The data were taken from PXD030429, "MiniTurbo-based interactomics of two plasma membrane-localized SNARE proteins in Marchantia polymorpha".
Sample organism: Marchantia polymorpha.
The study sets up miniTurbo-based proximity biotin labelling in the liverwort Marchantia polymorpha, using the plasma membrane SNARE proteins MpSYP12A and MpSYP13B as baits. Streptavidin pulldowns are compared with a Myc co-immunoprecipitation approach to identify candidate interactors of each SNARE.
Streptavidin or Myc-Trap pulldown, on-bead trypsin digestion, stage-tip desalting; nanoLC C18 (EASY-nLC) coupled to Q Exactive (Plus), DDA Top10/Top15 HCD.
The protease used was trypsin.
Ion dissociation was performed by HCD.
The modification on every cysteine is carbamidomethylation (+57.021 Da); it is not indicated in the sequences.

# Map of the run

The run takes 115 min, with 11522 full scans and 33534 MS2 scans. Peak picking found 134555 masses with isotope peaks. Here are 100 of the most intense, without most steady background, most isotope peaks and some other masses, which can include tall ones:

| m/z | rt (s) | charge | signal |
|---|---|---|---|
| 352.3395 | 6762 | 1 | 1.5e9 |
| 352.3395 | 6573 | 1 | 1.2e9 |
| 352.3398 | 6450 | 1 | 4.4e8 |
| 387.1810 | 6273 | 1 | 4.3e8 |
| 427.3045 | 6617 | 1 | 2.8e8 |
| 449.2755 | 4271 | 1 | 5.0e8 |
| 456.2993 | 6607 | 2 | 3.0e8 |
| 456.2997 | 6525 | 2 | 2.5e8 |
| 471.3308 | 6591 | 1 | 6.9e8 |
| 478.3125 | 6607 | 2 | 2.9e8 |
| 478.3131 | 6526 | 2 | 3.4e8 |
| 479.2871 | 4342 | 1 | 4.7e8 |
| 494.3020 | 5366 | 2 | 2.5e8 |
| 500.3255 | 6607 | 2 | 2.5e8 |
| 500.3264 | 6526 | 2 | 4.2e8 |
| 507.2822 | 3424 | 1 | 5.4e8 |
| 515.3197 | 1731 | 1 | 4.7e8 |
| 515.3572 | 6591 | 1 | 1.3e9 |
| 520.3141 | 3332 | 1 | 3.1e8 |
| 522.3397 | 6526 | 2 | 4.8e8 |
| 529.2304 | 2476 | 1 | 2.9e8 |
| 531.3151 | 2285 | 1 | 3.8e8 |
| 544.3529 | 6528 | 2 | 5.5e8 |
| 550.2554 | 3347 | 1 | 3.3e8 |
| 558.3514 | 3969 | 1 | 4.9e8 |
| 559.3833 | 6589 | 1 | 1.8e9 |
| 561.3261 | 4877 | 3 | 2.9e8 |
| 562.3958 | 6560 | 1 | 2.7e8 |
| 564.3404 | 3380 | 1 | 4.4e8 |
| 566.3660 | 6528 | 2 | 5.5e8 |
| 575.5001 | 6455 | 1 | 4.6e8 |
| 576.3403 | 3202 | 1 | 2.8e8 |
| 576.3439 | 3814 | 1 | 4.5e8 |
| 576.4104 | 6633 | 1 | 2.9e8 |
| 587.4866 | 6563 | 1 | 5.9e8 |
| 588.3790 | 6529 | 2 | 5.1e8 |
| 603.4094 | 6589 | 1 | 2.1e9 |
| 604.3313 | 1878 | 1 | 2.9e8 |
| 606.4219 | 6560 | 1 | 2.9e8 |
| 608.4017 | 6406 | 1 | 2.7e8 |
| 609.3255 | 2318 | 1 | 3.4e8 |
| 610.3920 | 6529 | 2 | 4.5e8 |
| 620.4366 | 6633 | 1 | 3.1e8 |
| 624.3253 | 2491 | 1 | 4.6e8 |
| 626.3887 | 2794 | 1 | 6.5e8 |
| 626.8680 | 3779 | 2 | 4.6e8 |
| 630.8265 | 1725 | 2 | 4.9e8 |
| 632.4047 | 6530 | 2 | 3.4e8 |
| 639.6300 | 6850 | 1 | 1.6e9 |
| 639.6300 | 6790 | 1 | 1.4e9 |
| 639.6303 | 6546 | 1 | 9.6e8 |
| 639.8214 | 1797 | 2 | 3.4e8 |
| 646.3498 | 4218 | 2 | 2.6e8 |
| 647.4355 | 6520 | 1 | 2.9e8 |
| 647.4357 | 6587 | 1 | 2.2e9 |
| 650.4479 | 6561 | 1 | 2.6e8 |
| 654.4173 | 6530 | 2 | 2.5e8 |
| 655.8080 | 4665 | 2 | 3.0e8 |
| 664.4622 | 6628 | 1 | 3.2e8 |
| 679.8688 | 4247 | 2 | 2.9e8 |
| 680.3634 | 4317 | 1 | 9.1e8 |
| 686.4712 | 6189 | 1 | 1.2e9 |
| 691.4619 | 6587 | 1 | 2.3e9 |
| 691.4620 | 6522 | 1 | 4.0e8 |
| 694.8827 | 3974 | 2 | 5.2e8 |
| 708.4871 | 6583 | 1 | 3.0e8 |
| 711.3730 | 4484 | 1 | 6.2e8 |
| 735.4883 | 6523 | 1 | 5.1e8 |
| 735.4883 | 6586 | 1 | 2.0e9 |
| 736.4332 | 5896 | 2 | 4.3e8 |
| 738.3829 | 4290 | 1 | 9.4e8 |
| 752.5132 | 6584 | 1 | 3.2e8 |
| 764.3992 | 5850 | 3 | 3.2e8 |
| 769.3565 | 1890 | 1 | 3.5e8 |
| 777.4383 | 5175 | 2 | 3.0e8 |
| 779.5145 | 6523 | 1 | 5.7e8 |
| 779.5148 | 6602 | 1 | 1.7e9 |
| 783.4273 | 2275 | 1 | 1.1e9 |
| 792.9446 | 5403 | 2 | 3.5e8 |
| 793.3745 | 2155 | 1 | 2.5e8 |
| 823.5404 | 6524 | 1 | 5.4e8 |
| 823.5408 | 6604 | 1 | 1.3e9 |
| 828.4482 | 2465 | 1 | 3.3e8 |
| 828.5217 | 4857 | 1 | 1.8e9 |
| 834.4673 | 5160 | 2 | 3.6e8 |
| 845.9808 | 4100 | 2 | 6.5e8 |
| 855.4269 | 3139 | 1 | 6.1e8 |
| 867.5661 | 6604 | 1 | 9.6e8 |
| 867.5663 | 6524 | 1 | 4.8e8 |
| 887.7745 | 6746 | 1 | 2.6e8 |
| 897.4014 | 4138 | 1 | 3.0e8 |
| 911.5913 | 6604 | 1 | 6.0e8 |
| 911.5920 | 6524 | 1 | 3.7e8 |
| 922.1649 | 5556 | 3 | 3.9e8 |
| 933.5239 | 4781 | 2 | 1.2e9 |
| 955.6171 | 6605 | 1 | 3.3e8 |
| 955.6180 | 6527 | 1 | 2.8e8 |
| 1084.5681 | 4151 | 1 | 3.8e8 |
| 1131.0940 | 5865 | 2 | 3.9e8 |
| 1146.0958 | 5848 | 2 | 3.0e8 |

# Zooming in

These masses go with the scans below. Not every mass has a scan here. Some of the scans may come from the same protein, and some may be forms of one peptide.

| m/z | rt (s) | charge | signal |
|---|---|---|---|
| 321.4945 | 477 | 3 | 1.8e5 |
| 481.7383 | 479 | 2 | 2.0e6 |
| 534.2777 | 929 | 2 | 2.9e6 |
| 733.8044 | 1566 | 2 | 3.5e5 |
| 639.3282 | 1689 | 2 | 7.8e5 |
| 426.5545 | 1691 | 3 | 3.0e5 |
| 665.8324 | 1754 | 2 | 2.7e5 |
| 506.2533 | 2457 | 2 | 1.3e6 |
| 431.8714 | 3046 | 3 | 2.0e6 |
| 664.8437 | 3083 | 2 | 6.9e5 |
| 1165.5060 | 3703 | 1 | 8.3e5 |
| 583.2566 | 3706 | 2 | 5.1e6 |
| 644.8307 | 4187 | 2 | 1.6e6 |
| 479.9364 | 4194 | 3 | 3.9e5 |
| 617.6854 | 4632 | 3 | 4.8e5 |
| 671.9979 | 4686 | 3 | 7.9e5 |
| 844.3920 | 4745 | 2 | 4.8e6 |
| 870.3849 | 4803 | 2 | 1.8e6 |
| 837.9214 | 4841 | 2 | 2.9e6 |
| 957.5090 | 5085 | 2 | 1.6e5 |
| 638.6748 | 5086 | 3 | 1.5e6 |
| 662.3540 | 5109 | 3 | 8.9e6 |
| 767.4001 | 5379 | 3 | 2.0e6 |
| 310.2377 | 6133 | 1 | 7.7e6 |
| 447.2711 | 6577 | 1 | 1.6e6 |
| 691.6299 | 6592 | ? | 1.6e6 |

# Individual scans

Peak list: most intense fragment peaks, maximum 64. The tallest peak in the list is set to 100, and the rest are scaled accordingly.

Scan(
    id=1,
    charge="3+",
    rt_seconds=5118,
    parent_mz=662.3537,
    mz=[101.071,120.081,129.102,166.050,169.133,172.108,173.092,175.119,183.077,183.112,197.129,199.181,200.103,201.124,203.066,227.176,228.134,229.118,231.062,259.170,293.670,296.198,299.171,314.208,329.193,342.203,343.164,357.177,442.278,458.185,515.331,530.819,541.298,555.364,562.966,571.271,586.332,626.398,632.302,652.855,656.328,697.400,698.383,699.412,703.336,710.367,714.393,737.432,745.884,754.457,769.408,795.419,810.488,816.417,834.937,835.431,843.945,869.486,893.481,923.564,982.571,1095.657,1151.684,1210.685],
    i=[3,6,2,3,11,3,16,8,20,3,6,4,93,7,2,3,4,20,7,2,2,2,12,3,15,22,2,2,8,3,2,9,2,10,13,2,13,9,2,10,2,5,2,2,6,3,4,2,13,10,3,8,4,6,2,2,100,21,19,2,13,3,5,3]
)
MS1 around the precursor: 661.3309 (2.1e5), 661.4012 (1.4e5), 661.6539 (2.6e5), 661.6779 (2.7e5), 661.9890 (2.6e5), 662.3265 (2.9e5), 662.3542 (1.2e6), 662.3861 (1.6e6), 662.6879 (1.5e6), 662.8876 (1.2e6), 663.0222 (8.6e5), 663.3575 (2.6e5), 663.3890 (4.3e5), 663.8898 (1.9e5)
Peak identities:
immonium Q: 101.071
immonium F: 120.081
VP-CO internal: 169.133
a2: 172.108
y1: 175.119
b2-NH3: 183.077
VP internal: 197.129
b2: 200.103
DL-CO internal: 201.124
QV internal: 228.134
DL internal: 229.118
VPV internal: 296.198
b3: 299.171
ELN internal: 357.177
y4: 515.331
y8^2: 530.819
y14^3: 562.966
y10^2: 652.855
y11^2: 710.367
y12^2: 745.884
y13^2: 795.419
y14-H2O^2: 834.937
y14-NH3^2: 835.431
y14^2: 843.945
y15^2: 893.481
Candidate: AQVPVADEDLFRELNIR
Est. probability: 99%

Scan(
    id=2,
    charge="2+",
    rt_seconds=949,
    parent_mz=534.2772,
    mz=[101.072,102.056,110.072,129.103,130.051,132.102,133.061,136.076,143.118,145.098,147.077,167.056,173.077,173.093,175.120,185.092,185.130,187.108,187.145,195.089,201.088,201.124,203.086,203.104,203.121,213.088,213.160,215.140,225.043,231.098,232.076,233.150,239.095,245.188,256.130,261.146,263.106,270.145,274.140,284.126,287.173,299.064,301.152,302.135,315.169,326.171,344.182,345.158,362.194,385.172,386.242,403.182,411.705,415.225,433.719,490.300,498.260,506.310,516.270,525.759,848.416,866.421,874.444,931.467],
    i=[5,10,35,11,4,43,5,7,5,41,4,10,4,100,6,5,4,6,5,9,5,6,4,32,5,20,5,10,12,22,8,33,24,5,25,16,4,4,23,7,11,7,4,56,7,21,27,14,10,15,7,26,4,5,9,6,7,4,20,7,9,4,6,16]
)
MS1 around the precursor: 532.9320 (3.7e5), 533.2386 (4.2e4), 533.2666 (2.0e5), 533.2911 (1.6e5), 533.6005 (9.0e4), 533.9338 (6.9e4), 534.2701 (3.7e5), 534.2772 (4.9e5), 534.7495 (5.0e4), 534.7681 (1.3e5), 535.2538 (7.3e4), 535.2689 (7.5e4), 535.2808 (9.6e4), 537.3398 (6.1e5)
Peak identities: none made
Candidate: no confident match

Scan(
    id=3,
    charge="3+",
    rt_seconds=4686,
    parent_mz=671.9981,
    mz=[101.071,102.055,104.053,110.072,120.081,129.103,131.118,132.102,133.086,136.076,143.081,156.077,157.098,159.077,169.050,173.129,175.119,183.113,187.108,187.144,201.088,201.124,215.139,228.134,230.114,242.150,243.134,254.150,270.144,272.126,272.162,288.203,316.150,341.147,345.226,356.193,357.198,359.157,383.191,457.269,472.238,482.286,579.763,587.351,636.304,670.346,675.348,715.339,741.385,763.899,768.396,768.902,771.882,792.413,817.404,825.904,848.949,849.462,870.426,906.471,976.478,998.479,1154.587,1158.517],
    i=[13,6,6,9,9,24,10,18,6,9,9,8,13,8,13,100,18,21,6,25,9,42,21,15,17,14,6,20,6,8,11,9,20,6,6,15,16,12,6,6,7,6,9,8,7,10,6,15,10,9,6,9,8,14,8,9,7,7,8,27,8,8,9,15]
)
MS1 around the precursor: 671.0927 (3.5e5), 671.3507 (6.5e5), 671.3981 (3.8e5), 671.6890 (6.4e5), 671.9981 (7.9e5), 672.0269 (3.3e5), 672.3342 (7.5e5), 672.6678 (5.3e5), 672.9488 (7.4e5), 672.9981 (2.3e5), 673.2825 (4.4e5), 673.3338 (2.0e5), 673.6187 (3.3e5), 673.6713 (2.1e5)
Peak identities:
immonium Q: 101.071
immonium E: 102.055
immonium M: 104.053
immonium H: 110.072
AA internal: 143.081
SA internal: 159.077
a2: 173.129
y1: 175.119
b2-H2O: 183.113
AE internal: 201.088
b2: 201.124
EI-CO internal: 215.139
SAA internal: 230.114
EI internal: 243.134
b3-H2O: 254.150
AAE internal: 272.126
b3: 272.162
y3: 345.226
SAAE internal: 359.157
b5: 472.238
y4: 482.286
y10^2: 579.763
y11^2: 636.304
y6: 670.346
y13^2: 715.339
y7: 741.385
y14^2: 771.882
y8: 870.426
y9: 998.479
y10: 1158.517
Candidate: ISAAEISAICQEAGMHAVR
Est. probability: 99%

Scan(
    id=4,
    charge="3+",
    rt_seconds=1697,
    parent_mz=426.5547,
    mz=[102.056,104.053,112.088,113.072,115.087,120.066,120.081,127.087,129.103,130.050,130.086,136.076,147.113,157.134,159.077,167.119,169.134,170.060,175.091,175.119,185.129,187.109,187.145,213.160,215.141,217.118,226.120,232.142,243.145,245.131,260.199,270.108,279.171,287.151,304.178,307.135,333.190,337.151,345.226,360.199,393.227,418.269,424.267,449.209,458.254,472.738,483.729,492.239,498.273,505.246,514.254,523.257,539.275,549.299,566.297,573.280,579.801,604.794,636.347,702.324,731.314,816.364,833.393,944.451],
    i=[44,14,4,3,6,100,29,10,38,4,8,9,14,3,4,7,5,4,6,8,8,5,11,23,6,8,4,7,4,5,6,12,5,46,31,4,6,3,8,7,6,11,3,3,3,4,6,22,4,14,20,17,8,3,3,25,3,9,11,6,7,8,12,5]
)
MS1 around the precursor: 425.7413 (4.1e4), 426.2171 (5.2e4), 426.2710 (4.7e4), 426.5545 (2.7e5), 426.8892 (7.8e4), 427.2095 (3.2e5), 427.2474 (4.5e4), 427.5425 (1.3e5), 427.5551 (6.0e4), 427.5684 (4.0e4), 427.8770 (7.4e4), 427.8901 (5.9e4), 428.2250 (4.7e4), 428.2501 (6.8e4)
Peak identities:
y1-H2O: 102.056
immonium R-NH3: 112.088
y1: 120.066
immonium F: 120.081
y2-H2O: 215.141
NK internal: 243.145
PGD internal: 270.108
b2-NH3: 287.151
b2: 304.178
b4: 458.254
b8^2: 472.738
b9-H2O^2: 514.254
b9^2: 523.257
b5: 573.280
b10^2: 579.801
b6: 702.324
b7: 816.364
b8: 944.451
Candidate: FRPGDENKTIT
Est. probability: 99%

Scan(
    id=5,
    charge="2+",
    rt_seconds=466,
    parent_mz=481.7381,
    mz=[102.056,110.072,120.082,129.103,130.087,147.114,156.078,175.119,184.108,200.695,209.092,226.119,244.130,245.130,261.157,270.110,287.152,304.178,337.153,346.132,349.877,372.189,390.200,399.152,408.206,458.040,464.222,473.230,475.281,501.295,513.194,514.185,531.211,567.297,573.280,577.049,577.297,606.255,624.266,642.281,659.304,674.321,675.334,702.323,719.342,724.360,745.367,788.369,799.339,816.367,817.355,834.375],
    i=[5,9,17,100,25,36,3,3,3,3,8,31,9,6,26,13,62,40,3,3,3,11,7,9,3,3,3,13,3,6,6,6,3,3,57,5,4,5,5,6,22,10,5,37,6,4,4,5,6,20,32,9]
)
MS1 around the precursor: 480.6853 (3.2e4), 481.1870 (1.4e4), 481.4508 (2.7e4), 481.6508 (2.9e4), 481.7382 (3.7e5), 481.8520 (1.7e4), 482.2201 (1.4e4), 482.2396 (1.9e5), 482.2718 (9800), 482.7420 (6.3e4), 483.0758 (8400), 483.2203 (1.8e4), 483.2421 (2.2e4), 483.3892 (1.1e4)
Against scan 4, the neutral mass is about 315.18 Da lighter. Recurring here: that scan's b2, b5, b6 and b7.
Peak identities:
immonium E: 102.056
immonium F: 120.082
y1-H2O: 129.103
y1-NH3: 130.087
y1: 147.114
y2-NH3: 244.130
y2: 261.157
PGD internal: 270.110
b2-NH3: 287.152
b2: 304.178
y3-H2O: 372.189
y3: 390.200
PGDE internal: 399.152
y7^2: 408.206
precursor-NH3^2: 473.230
PGDEN internal: 513.194
b5: 573.280
y6-NH3: 642.281
y6: 659.304
b6: 702.323
a7: 788.369
b7-NH3: 799.339
b7: 816.367
Candidate: FRPGDENK
Est. probability: 99%

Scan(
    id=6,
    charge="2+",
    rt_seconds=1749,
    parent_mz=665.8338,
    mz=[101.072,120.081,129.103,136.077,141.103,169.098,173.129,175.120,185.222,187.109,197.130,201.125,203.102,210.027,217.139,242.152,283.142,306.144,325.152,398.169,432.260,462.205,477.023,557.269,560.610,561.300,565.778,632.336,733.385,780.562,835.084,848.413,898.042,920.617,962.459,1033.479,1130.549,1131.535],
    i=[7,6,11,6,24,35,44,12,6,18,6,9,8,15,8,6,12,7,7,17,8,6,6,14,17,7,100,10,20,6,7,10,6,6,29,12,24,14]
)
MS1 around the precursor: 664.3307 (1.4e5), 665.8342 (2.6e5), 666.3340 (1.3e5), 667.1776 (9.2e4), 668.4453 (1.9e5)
Peak identities:
PA-CO internal: 141.103
PA internal: 169.098
a2: 173.129
y1: 175.120
SV internal: 187.109
VP internal: 197.130
b2: 201.125
PAN internal: 283.142
PAND internal: 398.169
y4: 432.260
y11-NH3^2: 557.269
y5: 561.300
y11^2: 565.778
y6: 632.336
y7: 733.385
y8: 848.413
y9: 962.459
y10: 1033.479
y11: 1130.549
Candidate: TVPANDTAEASVR
Est. probability: 99%

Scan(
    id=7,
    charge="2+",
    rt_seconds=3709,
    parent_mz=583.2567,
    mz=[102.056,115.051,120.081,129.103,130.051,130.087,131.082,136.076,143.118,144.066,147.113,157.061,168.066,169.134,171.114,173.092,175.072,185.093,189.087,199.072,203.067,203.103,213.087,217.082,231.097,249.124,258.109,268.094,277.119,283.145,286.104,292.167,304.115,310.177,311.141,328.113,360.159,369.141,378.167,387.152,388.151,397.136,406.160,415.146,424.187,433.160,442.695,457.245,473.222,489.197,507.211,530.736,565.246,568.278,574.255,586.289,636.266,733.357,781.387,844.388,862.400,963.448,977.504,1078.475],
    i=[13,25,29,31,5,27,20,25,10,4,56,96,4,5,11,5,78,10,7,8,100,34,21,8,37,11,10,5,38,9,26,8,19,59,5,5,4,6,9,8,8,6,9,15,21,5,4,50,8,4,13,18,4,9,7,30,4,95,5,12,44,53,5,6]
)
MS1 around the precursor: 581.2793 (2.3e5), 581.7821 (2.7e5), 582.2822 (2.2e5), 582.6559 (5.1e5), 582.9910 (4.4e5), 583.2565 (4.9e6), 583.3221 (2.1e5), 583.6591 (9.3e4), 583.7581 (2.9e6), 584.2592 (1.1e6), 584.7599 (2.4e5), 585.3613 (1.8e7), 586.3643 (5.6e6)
Peak identities:
immonium E: 102.056
immonium F: 120.081
y1-H2O: 129.103
y1-NH3: 130.087
immonium Y: 136.076
y1: 147.113
a2: 175.072
DT-CO internal: 189.087
DT-H2O internal: 199.072
b2: 203.067
TE-CO internal: 203.103
TE-H2O internal: 213.087
DT internal: 217.082
TE internal: 231.097
EF-CO internal: 249.124
EF internal: 277.119
FY-CO internal: 283.145
b3-H2O: 286.104
y2-H2O: 292.167
b3: 304.115
y2: 310.177
FY internal: 311.141
TEF-H2O internal: 360.159
TEF internal: 378.167
EFE-H2O internal: 388.151
EFE internal: 406.160
b4-H2O: 415.146
FEF internal: 424.187
b4: 433.160
y3: 457.245
y7-H2O^2: 473.222
TEFE internal: 507.211
y8-H2O^2: 530.736
y4-H2O: 568.278
precursor-H2O^2: 574.255
y4: 586.289
y5: 733.357
y6-H2O: 844.388
y6: 862.400
y7: 963.448
y8: 1078.475
Candidate: SDTEFEFYK
Est. probability: 99%

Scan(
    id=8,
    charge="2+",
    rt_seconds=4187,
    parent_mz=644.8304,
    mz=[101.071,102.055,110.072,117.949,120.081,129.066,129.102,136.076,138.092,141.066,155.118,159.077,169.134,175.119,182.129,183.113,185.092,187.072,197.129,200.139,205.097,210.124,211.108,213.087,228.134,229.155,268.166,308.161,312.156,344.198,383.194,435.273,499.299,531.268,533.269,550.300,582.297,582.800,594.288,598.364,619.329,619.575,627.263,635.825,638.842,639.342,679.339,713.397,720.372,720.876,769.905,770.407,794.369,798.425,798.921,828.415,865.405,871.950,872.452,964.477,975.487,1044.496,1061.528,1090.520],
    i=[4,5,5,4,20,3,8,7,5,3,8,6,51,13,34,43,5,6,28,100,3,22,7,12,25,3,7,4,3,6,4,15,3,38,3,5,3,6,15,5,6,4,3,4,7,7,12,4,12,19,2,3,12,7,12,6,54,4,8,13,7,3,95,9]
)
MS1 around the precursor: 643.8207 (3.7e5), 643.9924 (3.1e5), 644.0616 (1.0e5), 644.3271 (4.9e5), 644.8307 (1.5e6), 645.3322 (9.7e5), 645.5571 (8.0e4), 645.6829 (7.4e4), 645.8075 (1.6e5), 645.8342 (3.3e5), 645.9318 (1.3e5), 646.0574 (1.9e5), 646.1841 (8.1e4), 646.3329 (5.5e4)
Peak identities:
a1: 101.071
immonium E: 102.055
immonium F: 120.081
AD-CO internal: 159.077
VP-CO internal: 169.134
y1: 175.119
AD internal: 187.072
VP internal: 197.129
a2: 200.139
b2-H2O: 210.124
b2-NH3: 211.108
b2: 228.134
PVA internal: 268.166
b3-NH3: 308.161
PVAD internal: 383.194
y3: 435.273
y9^2: 531.268
y4-NH3: 533.269
y4: 550.300
PVADED internal: 627.263
precursor-H2O^2: 635.825
y5: 679.339
y6: 794.369
y7: 865.405
y8: 964.477
y9-NH3: 1044.496
y9: 1061.528
Candidate: QVPVADEDLFR
Est. probability: 99%

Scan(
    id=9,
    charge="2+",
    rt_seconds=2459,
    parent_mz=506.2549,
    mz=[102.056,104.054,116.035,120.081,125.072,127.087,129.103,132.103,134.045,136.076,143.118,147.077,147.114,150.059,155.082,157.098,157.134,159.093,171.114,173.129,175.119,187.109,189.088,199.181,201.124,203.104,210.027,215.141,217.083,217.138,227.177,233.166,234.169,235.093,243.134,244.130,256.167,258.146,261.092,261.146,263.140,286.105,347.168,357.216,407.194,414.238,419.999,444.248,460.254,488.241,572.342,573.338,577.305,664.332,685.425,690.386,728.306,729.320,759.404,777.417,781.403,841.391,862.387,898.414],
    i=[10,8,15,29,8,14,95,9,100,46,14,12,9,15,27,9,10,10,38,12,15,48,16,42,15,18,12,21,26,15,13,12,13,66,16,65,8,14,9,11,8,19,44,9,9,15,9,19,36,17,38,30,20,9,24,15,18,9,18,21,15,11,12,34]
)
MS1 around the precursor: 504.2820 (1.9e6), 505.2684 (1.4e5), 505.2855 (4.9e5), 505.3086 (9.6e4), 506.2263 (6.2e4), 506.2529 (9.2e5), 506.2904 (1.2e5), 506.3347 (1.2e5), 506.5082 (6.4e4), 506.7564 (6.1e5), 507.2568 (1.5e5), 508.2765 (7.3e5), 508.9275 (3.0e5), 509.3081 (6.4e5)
Peak identities:
y1-H2O: 116.035
y1: 134.045
immonium Y: 136.076
a2: 143.118
b2: 171.114
y2-H2O: 217.083
y2: 235.093
IKD internal: 357.216
KDY internal: 407.194
GIKD internal: 414.238
b6: 690.386
y6: 728.306
b7-H2O: 759.404
b7: 777.417
y7: 841.391
y8: 898.414
Candidate: IGIKDYSTD
Est. probability: 99%

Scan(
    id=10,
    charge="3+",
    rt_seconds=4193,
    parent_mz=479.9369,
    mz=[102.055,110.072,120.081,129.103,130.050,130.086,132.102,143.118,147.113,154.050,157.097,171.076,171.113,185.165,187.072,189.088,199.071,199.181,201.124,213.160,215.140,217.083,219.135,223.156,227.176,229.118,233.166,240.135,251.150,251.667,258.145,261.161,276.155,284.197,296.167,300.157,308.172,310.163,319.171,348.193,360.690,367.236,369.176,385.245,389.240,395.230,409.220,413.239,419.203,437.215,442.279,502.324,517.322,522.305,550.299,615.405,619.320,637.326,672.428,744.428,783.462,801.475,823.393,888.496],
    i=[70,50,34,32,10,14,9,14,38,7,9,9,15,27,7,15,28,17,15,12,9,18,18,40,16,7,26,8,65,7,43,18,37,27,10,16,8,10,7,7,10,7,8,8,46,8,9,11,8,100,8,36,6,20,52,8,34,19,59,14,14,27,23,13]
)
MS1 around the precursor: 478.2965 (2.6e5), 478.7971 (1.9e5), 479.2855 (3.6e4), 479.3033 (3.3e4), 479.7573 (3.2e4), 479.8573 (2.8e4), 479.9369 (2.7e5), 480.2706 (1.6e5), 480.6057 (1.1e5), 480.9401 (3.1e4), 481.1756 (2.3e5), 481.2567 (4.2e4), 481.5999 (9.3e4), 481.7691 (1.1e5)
Peak identities:
immonium E: 102.055
immonium H: 110.072
y1-H2O: 129.103
y1-NH3: 130.086
IG-CO internal: 143.118
y1: 147.113
IG internal: 171.113
GE internal: 187.072
SE-CO internal: 189.088
SE-H2O internal: 199.071
LL-CO internal: 199.181
LS internal: 201.124
SE internal: 217.083
a2: 223.156
LL internal: 227.176
b2: 251.150
y4^2: 251.667
y2-H2O: 258.145
y2: 276.155
GLL internal: 284.197
IGE internal: 300.157
b3: 308.172
b6-H2O^2: 310.163
b6^2: 319.171
y3: 389.240
a4: 409.220
IGEL internal: 413.239
b4-H2O: 419.203
b4: 437.215
y4: 502.324
a5: 522.305
b5: 550.299
y5: 615.405
b6-H2O: 619.320
b6: 637.326
y6: 672.428
y7-H2O: 783.462
y7: 801.475
b8: 823.393
y8: 888.496
Candidate: HIGELSEGLLIEK
Est. probability: 99%

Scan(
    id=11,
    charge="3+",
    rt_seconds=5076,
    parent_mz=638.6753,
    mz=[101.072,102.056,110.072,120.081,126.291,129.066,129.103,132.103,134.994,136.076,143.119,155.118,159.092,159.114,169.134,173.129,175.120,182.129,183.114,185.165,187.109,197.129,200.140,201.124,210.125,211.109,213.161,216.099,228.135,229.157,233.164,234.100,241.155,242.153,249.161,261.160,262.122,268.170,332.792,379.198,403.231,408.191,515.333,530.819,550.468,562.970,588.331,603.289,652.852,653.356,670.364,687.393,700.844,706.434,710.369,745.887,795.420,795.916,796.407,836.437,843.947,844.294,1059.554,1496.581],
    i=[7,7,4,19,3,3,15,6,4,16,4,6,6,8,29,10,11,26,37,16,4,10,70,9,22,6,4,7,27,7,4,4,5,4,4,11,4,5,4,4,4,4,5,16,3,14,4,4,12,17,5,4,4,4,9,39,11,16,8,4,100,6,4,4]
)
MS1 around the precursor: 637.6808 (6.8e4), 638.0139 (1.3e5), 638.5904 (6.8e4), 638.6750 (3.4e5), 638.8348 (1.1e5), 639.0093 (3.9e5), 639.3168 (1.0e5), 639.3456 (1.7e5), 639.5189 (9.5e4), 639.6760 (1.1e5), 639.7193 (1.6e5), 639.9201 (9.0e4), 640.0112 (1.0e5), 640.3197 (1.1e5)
Against scan 1, this peptide measures about 71.04 Da lighter. Recurring here: scan 1's y4, y8^2, y10^2, y11^2, y12^2, y13^2, y14^2 and y14^3. Moved by the same mass: scan 1's b3 to 228.135 (b2 here).
Peak identities:
a1: 101.072
immonium E: 102.056
immonium F: 120.081
VP-CO internal: 169.134
y1: 175.120
VP internal: 197.129
a2: 200.140
b2-H2O: 210.125
b2-NH3: 211.109
b2: 228.135
LF-CO internal: 233.164
LF internal: 261.160
y4: 515.333
y8^2: 530.819
y14^3: 562.970
y9^2: 588.331
y10^2: 652.852
y10^2+i: 653.356
y11^2: 710.369
y12^2: 745.887
y13^2: 795.420
y13^2+i: 795.916
y14^2: 843.947
Candidate: QVPVADEDLFRELNIR
Est. probability: 99%

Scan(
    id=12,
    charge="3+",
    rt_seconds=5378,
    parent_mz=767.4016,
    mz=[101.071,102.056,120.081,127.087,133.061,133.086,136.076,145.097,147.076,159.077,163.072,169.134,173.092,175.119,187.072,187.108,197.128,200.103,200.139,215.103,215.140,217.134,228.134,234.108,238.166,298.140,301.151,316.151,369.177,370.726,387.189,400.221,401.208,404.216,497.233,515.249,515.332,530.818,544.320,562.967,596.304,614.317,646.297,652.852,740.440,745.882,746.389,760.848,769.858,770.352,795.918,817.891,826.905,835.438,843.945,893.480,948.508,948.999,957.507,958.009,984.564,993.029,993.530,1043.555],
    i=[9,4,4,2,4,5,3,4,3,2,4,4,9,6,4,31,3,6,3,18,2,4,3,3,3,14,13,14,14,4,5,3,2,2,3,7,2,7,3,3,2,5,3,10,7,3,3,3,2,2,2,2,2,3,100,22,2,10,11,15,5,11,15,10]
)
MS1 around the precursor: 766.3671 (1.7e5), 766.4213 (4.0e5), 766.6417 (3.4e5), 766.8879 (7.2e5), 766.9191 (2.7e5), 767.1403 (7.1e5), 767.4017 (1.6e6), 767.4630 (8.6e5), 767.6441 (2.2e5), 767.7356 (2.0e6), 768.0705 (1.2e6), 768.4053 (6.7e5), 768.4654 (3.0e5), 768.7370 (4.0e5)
Relative to scan 1, the neutral mass is about 315.14 Da heavier. The peaks in common include that scan's y1, y4, y8^2, y10^2, y12^2, y14^2 and y15^2. Moved by the same mass: scan 1's b2 to 515.249 (b5 here), b3 to 614.317 (b6 here).
Peak identities:
immonium Q: 101.071
immonium E: 102.056
immonium F: 120.081
TA-CO internal: 145.097
AD-CO internal: 159.077
VP-CO internal: 169.134
TA internal: 173.092
y1: 175.119
AD internal: 187.072
a2: 187.108
VP internal: 197.128
AQ internal: 200.103
QV-CO internal: 200.139
b2: 215.103
QV internal: 228.134
b3-H2O: 298.140
TAQ internal: 301.151
b3: 316.151
b4-H2O: 369.177
b4: 387.189
VTAQ internal: 400.221
b5-H2O: 497.233
b5: 515.249
y4: 515.332
y8^2: 530.818
b6-H2O: 596.304
b6: 614.317
y10^2: 652.852
y12^2: 745.882
y12^2+i: 746.389
y14-NH3^2: 835.438
y14^2: 843.945
y15^2: 893.480
y16-H2O^2: 948.508
y16-NH3^2: 948.999
y16^2: 957.507
y16^2+i: 958.009
y17^2: 993.029
y17^2+i: 993.530
y18^2: 1043.555
Candidate: DVTAQVPVADEDLFRELNIR
Est. probability: 99%

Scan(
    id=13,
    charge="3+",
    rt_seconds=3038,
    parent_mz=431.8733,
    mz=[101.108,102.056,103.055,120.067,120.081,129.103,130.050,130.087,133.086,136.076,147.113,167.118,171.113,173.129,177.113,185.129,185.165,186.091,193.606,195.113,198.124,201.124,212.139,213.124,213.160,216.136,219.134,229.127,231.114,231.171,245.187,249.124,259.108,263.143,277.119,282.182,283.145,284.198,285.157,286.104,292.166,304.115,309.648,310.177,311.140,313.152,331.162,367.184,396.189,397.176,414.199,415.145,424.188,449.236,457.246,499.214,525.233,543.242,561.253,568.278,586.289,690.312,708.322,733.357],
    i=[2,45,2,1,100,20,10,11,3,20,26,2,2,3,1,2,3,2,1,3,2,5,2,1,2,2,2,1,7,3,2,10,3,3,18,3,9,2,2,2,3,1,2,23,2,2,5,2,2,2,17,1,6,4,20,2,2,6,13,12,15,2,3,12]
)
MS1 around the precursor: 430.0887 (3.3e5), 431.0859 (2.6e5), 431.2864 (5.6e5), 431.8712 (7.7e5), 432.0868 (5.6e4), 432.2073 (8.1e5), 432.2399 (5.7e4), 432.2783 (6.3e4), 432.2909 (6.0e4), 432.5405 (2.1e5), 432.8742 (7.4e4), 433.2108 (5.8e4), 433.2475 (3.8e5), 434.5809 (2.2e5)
Compared with scan 7, the neutral mass is about 128.10 Da heavier. Shared peaks include that scan's y1, y2, y3, y4 and y5. Shifted by that mass: that scan's b2 to 331.162 (b3 here), b4 to 561.253 (b5 here).
Peak identities:
a1: 101.108
immonium E: 102.056
immonium F: 120.081
y1-H2O: 129.103
y1-NH3: 130.087
immonium Y: 136.076
y1: 147.113
b2-H2O: 198.124
b2: 216.136
y3^2: 229.127
EF-CO internal: 249.124
EF-H2O internal: 259.108
EF internal: 277.119
FY-CO internal: 283.145
SDT-H2O internal: 286.104
y2-H2O: 292.166
SDT internal: 304.115
y2: 310.177
FY internal: 311.140
b3-H2O: 313.152
b3: 331.162
y5^2: 367.184
b4-H2O: 414.199
FEF internal: 424.188
y3: 457.246
b5-H2O: 543.242
b5: 561.253
y4-H2O: 568.278
y4: 586.289
b6-H2O: 690.312
b6: 708.322
y5: 733.357
Candidate: KSDTEFEFYK
Est. probability: 99%

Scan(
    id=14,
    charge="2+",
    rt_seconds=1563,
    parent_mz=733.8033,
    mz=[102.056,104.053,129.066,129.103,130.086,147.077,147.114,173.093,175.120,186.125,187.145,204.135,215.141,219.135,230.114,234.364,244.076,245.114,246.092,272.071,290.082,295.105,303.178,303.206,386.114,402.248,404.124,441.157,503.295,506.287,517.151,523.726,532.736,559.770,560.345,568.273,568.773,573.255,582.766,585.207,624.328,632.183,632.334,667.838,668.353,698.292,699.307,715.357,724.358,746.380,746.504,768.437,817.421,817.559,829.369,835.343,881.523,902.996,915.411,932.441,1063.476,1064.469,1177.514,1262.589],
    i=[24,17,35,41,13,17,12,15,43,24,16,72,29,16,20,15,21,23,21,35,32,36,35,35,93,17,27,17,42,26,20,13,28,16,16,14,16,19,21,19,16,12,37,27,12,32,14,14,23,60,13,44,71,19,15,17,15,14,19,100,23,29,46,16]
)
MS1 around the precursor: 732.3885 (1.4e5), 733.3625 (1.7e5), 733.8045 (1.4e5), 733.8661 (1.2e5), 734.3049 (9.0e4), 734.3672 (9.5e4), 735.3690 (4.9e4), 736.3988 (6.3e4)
Peak identities:
a1: 102.056
immonium M: 104.053
y1: 175.120
NM internal: 246.092
b2-H2O: 272.071
b2: 290.082
y2: 303.178
b3-H2O: 386.114
y3: 402.248
b3: 404.124
y4: 503.295
b4-H2O: 517.151
y9-NH3^2: 523.726
b5-H2O: 632.183
y5: 632.334
y6: 746.380
y7: 817.421
y8-NH3: 915.411
y8: 932.441
y9: 1063.476
y10: 1177.514
Candidate: ECNMDANETVQR
Est. probability: 99%
Likely co-fragmented peptide: MSGGDHIHAGTVVGK, charge 2, m/z 733.36; its peaks: y1 147.114, y2 204.135, y3 303.206, y6 560.345, b6 585.207, b7 698.292, y8 768.437, y9 881.523, b13 1262.589

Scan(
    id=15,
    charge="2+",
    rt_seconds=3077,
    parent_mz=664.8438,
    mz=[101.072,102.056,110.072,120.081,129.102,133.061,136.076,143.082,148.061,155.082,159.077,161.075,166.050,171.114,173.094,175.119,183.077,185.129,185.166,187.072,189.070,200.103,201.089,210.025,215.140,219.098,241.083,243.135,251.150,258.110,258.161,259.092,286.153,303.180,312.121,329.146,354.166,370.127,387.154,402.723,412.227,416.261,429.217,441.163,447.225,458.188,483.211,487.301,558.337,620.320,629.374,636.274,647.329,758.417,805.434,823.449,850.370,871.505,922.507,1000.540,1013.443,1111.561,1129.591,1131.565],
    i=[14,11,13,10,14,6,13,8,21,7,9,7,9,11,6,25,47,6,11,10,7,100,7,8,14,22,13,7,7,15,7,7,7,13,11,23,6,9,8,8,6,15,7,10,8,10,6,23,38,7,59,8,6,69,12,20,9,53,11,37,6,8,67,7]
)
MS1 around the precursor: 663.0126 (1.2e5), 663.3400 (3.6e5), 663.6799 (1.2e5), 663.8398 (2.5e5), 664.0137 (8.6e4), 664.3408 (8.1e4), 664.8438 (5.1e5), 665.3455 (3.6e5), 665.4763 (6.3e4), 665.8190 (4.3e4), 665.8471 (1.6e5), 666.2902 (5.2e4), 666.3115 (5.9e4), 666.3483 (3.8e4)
Peak identities:
immonium Q: 101.072
immonium E: 102.056
AA internal: 143.082
EA-CO internal: 173.094
y1: 175.119
b2-NH3: 183.077
AL internal: 185.129
b2: 200.103
EA internal: 201.089
EL-CO internal: 215.140
EE-H2O internal: 241.083
EL internal: 243.135
QE internal: 258.110
EE internal: 259.092
y2-NH3: 286.153
y2: 303.180
b3-NH3: 312.121
b3: 329.146
QEE internal: 387.154
y3: 416.261
b4-NH3: 441.163
b4: 458.188
y4: 487.301
y5: 558.337
y11-H2O^2: 620.320
y6: 629.374
y7: 758.417
y8: 871.505
y9: 1000.540
y10-H2O: 1111.561
y10: 1129.591
Candidate: AQEELEAAALQR
Est. probability: 99%

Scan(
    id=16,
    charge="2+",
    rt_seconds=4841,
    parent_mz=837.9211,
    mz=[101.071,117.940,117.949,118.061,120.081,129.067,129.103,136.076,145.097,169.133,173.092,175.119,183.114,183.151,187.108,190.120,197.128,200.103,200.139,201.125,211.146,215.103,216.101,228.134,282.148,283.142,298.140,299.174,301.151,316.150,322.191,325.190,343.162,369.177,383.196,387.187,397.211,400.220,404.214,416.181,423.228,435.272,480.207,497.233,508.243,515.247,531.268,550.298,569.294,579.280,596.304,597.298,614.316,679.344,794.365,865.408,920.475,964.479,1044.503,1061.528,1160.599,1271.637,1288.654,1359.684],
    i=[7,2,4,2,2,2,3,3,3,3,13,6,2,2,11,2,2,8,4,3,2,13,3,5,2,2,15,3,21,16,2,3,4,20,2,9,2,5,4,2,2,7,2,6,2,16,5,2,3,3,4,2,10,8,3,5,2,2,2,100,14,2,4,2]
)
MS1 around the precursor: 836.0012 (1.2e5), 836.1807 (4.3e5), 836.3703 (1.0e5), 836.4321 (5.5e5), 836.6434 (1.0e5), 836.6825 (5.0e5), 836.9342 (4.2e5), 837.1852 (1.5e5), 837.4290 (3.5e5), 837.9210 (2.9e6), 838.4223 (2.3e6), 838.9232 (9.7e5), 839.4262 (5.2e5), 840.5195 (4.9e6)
Relative to scan 8, the neutral mass is about 386.18 Da heavier. Recurring here: that scan's y3, y4, y5, y6, y7, y8, y9 and y9^2. Moved by the same mass: scan 8's b2 to 614.316 (b6 here).
Peak identities:
immonium Q: 101.071
immonium F: 120.081
TA-CO internal: 145.097
VP-CO internal: 169.133
TA internal: 173.092
y1: 175.119
VT-H2O internal: 183.114
a2: 187.108
VP internal: 197.128
AQ internal: 200.103
QV-CO internal: 200.139
VT internal: 201.125
b2: 215.103
QV internal: 228.134
TAQ-H2O internal: 283.142
b3-H2O: 298.140
AQV internal: 299.174
TAQ internal: 301.151
b3: 316.150
y2: 322.191
QVP internal: 325.190
b4-H2O: 369.177
PVAD internal: 383.196
b4: 387.187
VTAQ internal: 400.220
y3: 435.272
b5-H2O: 497.233
b5: 515.247
y9^2: 531.268
y4: 550.298
b6-H2O: 596.304
b6: 614.316
y5: 679.344
y6: 794.365
y7: 865.408
y8: 964.479
y9-NH3: 1044.503
y9: 1061.528
y10: 1160.599
y11-NH3: 1271.637
y11: 1288.654
y12: 1359.684
Candidate: DVTAQVPVADEDLFR
Est. probability: 99%

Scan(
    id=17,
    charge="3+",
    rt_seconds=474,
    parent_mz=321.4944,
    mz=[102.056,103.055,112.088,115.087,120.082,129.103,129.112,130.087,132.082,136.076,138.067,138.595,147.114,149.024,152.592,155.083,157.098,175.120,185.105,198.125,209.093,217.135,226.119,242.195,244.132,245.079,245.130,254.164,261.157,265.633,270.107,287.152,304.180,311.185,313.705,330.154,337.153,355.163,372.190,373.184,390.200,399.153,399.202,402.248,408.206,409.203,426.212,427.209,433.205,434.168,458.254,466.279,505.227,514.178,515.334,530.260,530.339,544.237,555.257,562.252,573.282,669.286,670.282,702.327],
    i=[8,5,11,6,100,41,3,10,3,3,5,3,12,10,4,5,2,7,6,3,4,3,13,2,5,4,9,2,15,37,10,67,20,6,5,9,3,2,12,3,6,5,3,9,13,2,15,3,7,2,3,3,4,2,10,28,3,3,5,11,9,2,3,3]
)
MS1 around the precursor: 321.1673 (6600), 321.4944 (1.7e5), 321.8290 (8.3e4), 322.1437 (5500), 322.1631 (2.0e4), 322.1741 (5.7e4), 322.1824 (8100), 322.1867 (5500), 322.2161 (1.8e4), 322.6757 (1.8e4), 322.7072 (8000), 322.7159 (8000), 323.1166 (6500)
Same neutral mass as scan 5, at another charge and at about the same time. The peaks in common include scan 5's b2, b5, b6, y1, y2, y3 and y7^2.
Peak identities:
immonium E: 102.056
immonium R-NH3: 112.088
immonium F: 120.082
y1-H2O: 129.103
y1-NH3: 130.087
y1: 147.114
b2^2: 152.592
PG internal: 155.083
y2-NH3: 244.132
DE internal: 245.079
RP internal: 254.164
y2: 261.157
PGD internal: 270.107
b2-NH3: 287.152
b2: 304.180
RPG internal: 311.185
y6^2: 330.154
y3-H2O: 372.190
y3: 390.200
PGDE internal: 399.153
y7-H2O^2: 399.202
y7^2: 408.206
RPGD internal: 426.212
b4: 458.254
y4: 505.227
y5-H2O: 544.237
y5: 562.252
b5: 573.282
b6: 702.327
Candidate: FRPGDENK
Est. probability: 99%

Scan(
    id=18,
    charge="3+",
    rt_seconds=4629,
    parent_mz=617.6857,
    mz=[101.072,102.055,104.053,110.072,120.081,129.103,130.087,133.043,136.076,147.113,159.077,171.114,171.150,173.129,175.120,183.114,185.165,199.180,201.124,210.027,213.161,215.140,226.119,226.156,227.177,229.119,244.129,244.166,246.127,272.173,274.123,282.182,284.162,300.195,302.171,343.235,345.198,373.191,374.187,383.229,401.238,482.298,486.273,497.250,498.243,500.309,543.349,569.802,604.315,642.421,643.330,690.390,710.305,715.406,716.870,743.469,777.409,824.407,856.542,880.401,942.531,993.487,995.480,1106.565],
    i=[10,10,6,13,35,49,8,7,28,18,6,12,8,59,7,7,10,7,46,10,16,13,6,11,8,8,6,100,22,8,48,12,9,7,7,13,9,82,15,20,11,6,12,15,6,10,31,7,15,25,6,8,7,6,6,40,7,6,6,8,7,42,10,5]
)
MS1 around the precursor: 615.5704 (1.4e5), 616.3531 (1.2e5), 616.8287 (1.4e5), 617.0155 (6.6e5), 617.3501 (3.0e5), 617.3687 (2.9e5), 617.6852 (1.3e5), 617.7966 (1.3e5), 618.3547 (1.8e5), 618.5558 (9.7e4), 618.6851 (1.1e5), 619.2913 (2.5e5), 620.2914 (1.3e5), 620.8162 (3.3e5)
Peak identities:
y1-H2O: 129.103
y1-NH3: 130.087
immonium Y: 136.076
y1: 147.113
b2: 171.114
y2-H2O: 226.156
y2: 244.166
VTV-H2O internal: 282.182
TVT-H2O internal: 284.162
VTV internal: 300.195
TVT internal: 302.171
y3: 343.235
TVTV internal: 401.238
b9^2: 497.250
y5: 543.349
b11^2: 604.315
y6: 642.421
b6: 690.390
y7: 743.469
b7: 777.409
y8: 856.542
b9: 993.487
b10: 1106.565
Candidate: IGIKDYSTDITVTVVPK isolated at M+2
Est. probability: 99%

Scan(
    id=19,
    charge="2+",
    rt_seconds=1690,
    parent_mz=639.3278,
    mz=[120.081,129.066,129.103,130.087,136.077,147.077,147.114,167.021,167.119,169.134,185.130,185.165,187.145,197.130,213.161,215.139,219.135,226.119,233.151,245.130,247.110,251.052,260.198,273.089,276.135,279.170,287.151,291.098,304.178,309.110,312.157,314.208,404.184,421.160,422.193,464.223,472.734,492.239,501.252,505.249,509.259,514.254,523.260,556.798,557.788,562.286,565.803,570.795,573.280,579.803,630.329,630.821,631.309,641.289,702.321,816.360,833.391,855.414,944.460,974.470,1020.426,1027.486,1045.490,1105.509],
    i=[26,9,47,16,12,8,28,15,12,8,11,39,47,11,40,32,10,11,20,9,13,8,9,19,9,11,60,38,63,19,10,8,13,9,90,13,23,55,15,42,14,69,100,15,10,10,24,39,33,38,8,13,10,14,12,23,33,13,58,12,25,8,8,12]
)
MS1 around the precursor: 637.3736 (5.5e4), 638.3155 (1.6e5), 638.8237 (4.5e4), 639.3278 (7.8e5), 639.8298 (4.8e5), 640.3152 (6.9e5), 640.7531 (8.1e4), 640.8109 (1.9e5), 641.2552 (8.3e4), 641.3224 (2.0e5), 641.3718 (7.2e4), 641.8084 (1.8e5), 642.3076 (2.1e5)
Same neutral mass as scan 4, in a different charge state and at about the same time. The peaks in common include scan 4's b2, b5, b6, b7, b8, b8^2, b9^2 and b10^2.
Peak identities:
immonium F: 120.081
y2-H2O: 215.139
y2: 233.151
b2-NH3: 287.151
b2: 304.178
b8-NH3^2: 464.223
b8^2: 472.734
b9-H2O^2: 514.254
b9^2: 523.260
y10-H2O^2: 556.798
y10^2: 565.803
b10-H2O^2: 570.795
b5: 573.280
b10^2: 579.803
precursor-H2O^2: 630.329
precursor-NH3^2: 630.821
PGDENK internal: 641.289
b6: 702.321
b7: 816.360
b8: 944.460
y9: 974.470
b9-H2O: 1027.486
b9: 1045.490
Candidate: FRPGDENKTIT
Est. probability: 99%

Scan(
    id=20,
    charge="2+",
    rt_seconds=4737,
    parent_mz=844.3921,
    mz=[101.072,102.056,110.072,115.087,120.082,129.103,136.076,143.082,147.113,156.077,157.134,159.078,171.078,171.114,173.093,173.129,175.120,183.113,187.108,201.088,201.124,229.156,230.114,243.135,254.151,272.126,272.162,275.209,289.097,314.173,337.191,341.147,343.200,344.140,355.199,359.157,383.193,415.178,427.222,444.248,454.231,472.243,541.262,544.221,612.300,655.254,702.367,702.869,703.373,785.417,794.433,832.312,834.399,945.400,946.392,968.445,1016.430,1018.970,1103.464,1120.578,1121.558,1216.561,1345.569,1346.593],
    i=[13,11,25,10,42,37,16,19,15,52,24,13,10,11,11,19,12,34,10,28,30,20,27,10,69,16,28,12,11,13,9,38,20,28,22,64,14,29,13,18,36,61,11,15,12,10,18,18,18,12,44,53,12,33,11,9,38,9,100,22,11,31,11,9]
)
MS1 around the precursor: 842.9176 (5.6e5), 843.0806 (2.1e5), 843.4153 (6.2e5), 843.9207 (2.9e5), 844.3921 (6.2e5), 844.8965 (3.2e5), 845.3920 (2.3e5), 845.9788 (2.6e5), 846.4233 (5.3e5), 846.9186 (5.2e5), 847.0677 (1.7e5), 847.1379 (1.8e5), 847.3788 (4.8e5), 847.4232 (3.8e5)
Against scan 3, the neutral mass is about 326.20 Da lighter. The peaks in common include that scan's b2, b3 and b5. Shifted by that mass: that scan's y6 to 344.140 (y3 here), y7 to 415.178 (y4 here), y8 to 544.221 (y5 here), y10 to 832.312 (y7 here).
Peak identities:
immonium Q: 101.072
immonium E: 102.056
immonium H: 110.072
AA-CO internal: 115.087
AA internal: 143.082
y1: 156.077
SA internal: 159.078
AE-CO internal: 173.093
a2: 173.129
b2-H2O: 183.113
AE internal: 201.088
b2: 201.124
SAA internal: 230.114
EI internal: 243.135
b3-H2O: 254.151
AAE internal: 272.126
b3: 272.162
CQ internal: 289.097
AEI internal: 314.173
b4: 343.200
y3: 344.140
SAAE internal: 359.157
y4: 415.178
a5: 444.248
b5-H2O: 454.231
b5: 472.243
y5: 544.221
y6-NH3: 655.254
y7: 832.312
y8: 945.400
y9: 1016.430
y10: 1103.464
y11: 1216.561
Candidate: ISAAEISAICQEAGMH
Est. probability: 99%

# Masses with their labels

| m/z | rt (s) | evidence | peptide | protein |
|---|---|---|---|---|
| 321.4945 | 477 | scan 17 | FRPGDENK | Tyrosinase copper-binding domain-containing protein (A0AAF6BK96) |
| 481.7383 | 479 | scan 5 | FRPGDENK | Tyrosinase copper-binding domain-containing protein (A0AAF6BK96) |
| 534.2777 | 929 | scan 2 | unknown | - |
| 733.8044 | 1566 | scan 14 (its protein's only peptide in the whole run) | ECNMDANETVQR | GBF-interacting protein 1 N-terminal domain-containing protein (A0A176WEL4) (rests on one peptide) |
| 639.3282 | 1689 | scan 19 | FRPGDENKTIT | Tyrosinase copper-binding domain-containing protein (A0AAF6BK96) |
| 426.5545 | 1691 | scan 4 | FRPGDENKTIT | Tyrosinase copper-binding domain-containing protein (A0AAF6BK96) |
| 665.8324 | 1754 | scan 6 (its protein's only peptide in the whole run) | TVPANDTAEASVR | Gamma-tubulin complex component (A0AAF6AN28) (rests on one peptide) |
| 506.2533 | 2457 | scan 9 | IGIKDYSTD | Tyrosinase copper-binding domain-containing protein (A0AAF6BK96) |
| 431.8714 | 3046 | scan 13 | KSDTEFEFYK | 26S proteasome regulatory subunit 6B homolog (A0A176W110) |
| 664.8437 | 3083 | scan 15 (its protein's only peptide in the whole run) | AQEELEAAALQR | Obg-like ATPase 1 (A0A176WJJ0) (rests on one peptide) |
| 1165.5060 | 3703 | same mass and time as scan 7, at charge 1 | SDTEFEFYK | 26S proteasome regulatory subunit 6B homolog (A0A176W110) |
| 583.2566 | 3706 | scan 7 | SDTEFEFYK | 26S proteasome regulatory subunit 6B homolog (A0A176W110) |
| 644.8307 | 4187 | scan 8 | QVPVADEDLFR | Tyrosinase copper-binding domain-containing protein (A0AAF6BK96) |
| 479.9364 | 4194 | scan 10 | HIGELSEGLLIEK | Tyrosinase copper-binding domain-containing protein (A0AAF6BK96) |
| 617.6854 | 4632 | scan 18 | IGIKDYSTDITVTVVPK isolated at M+2 | Tyrosinase copper-binding domain-containing protein (A0AAF6BK96) |
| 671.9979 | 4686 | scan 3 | ISAAEISAICQEAGMHAVR | 26S proteasome regulatory subunit 6B homolog (A0A176W110) |
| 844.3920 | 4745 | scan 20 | ISAAEISAICQEAGMH | 26S proteasome regulatory subunit 6B homolog (A0A176W110) |
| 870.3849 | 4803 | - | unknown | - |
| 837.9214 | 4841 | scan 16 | DVTAQVPVADEDLFR | Tyrosinase copper-binding domain-containing protein (A0AAF6BK96) |
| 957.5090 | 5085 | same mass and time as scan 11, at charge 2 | QVPVADEDLFRELNIR | Tyrosinase copper-binding domain-containing protein (A0AAF6BK96) |
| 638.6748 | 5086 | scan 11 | QVPVADEDLFRELNIR | Tyrosinase copper-binding domain-containing protein (A0AAF6BK96) |
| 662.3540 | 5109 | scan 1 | AQVPVADEDLFRELNIR | Tyrosinase copper-binding domain-containing protein (A0AAF6BK96) |
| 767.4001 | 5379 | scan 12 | DVTAQVPVADEDLFRELNIR | Tyrosinase copper-binding domain-containing protein (A0AAF6BK96) |
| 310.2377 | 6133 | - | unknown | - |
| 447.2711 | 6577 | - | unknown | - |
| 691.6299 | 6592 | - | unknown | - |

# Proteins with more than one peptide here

- Scans 1, 4, 5, 8, 9, 10, 11, 12, 16, 17, 18 and 19: 10 peptides of Tyrosinase copper-binding domain-containing protein (Mp_5g19980, A0AAF6BK96). These scans cover residues 479-491, 538-557 and 567-594 of its 603 residues.
- Scans 3, 7, 13 and 20: 4 peptides of 26S proteasome regulatory subunit 6B homolog (AXG93_3310s1180, A0A176W110). These scans cover residues 367-385 and 406-415 of its 415 residues.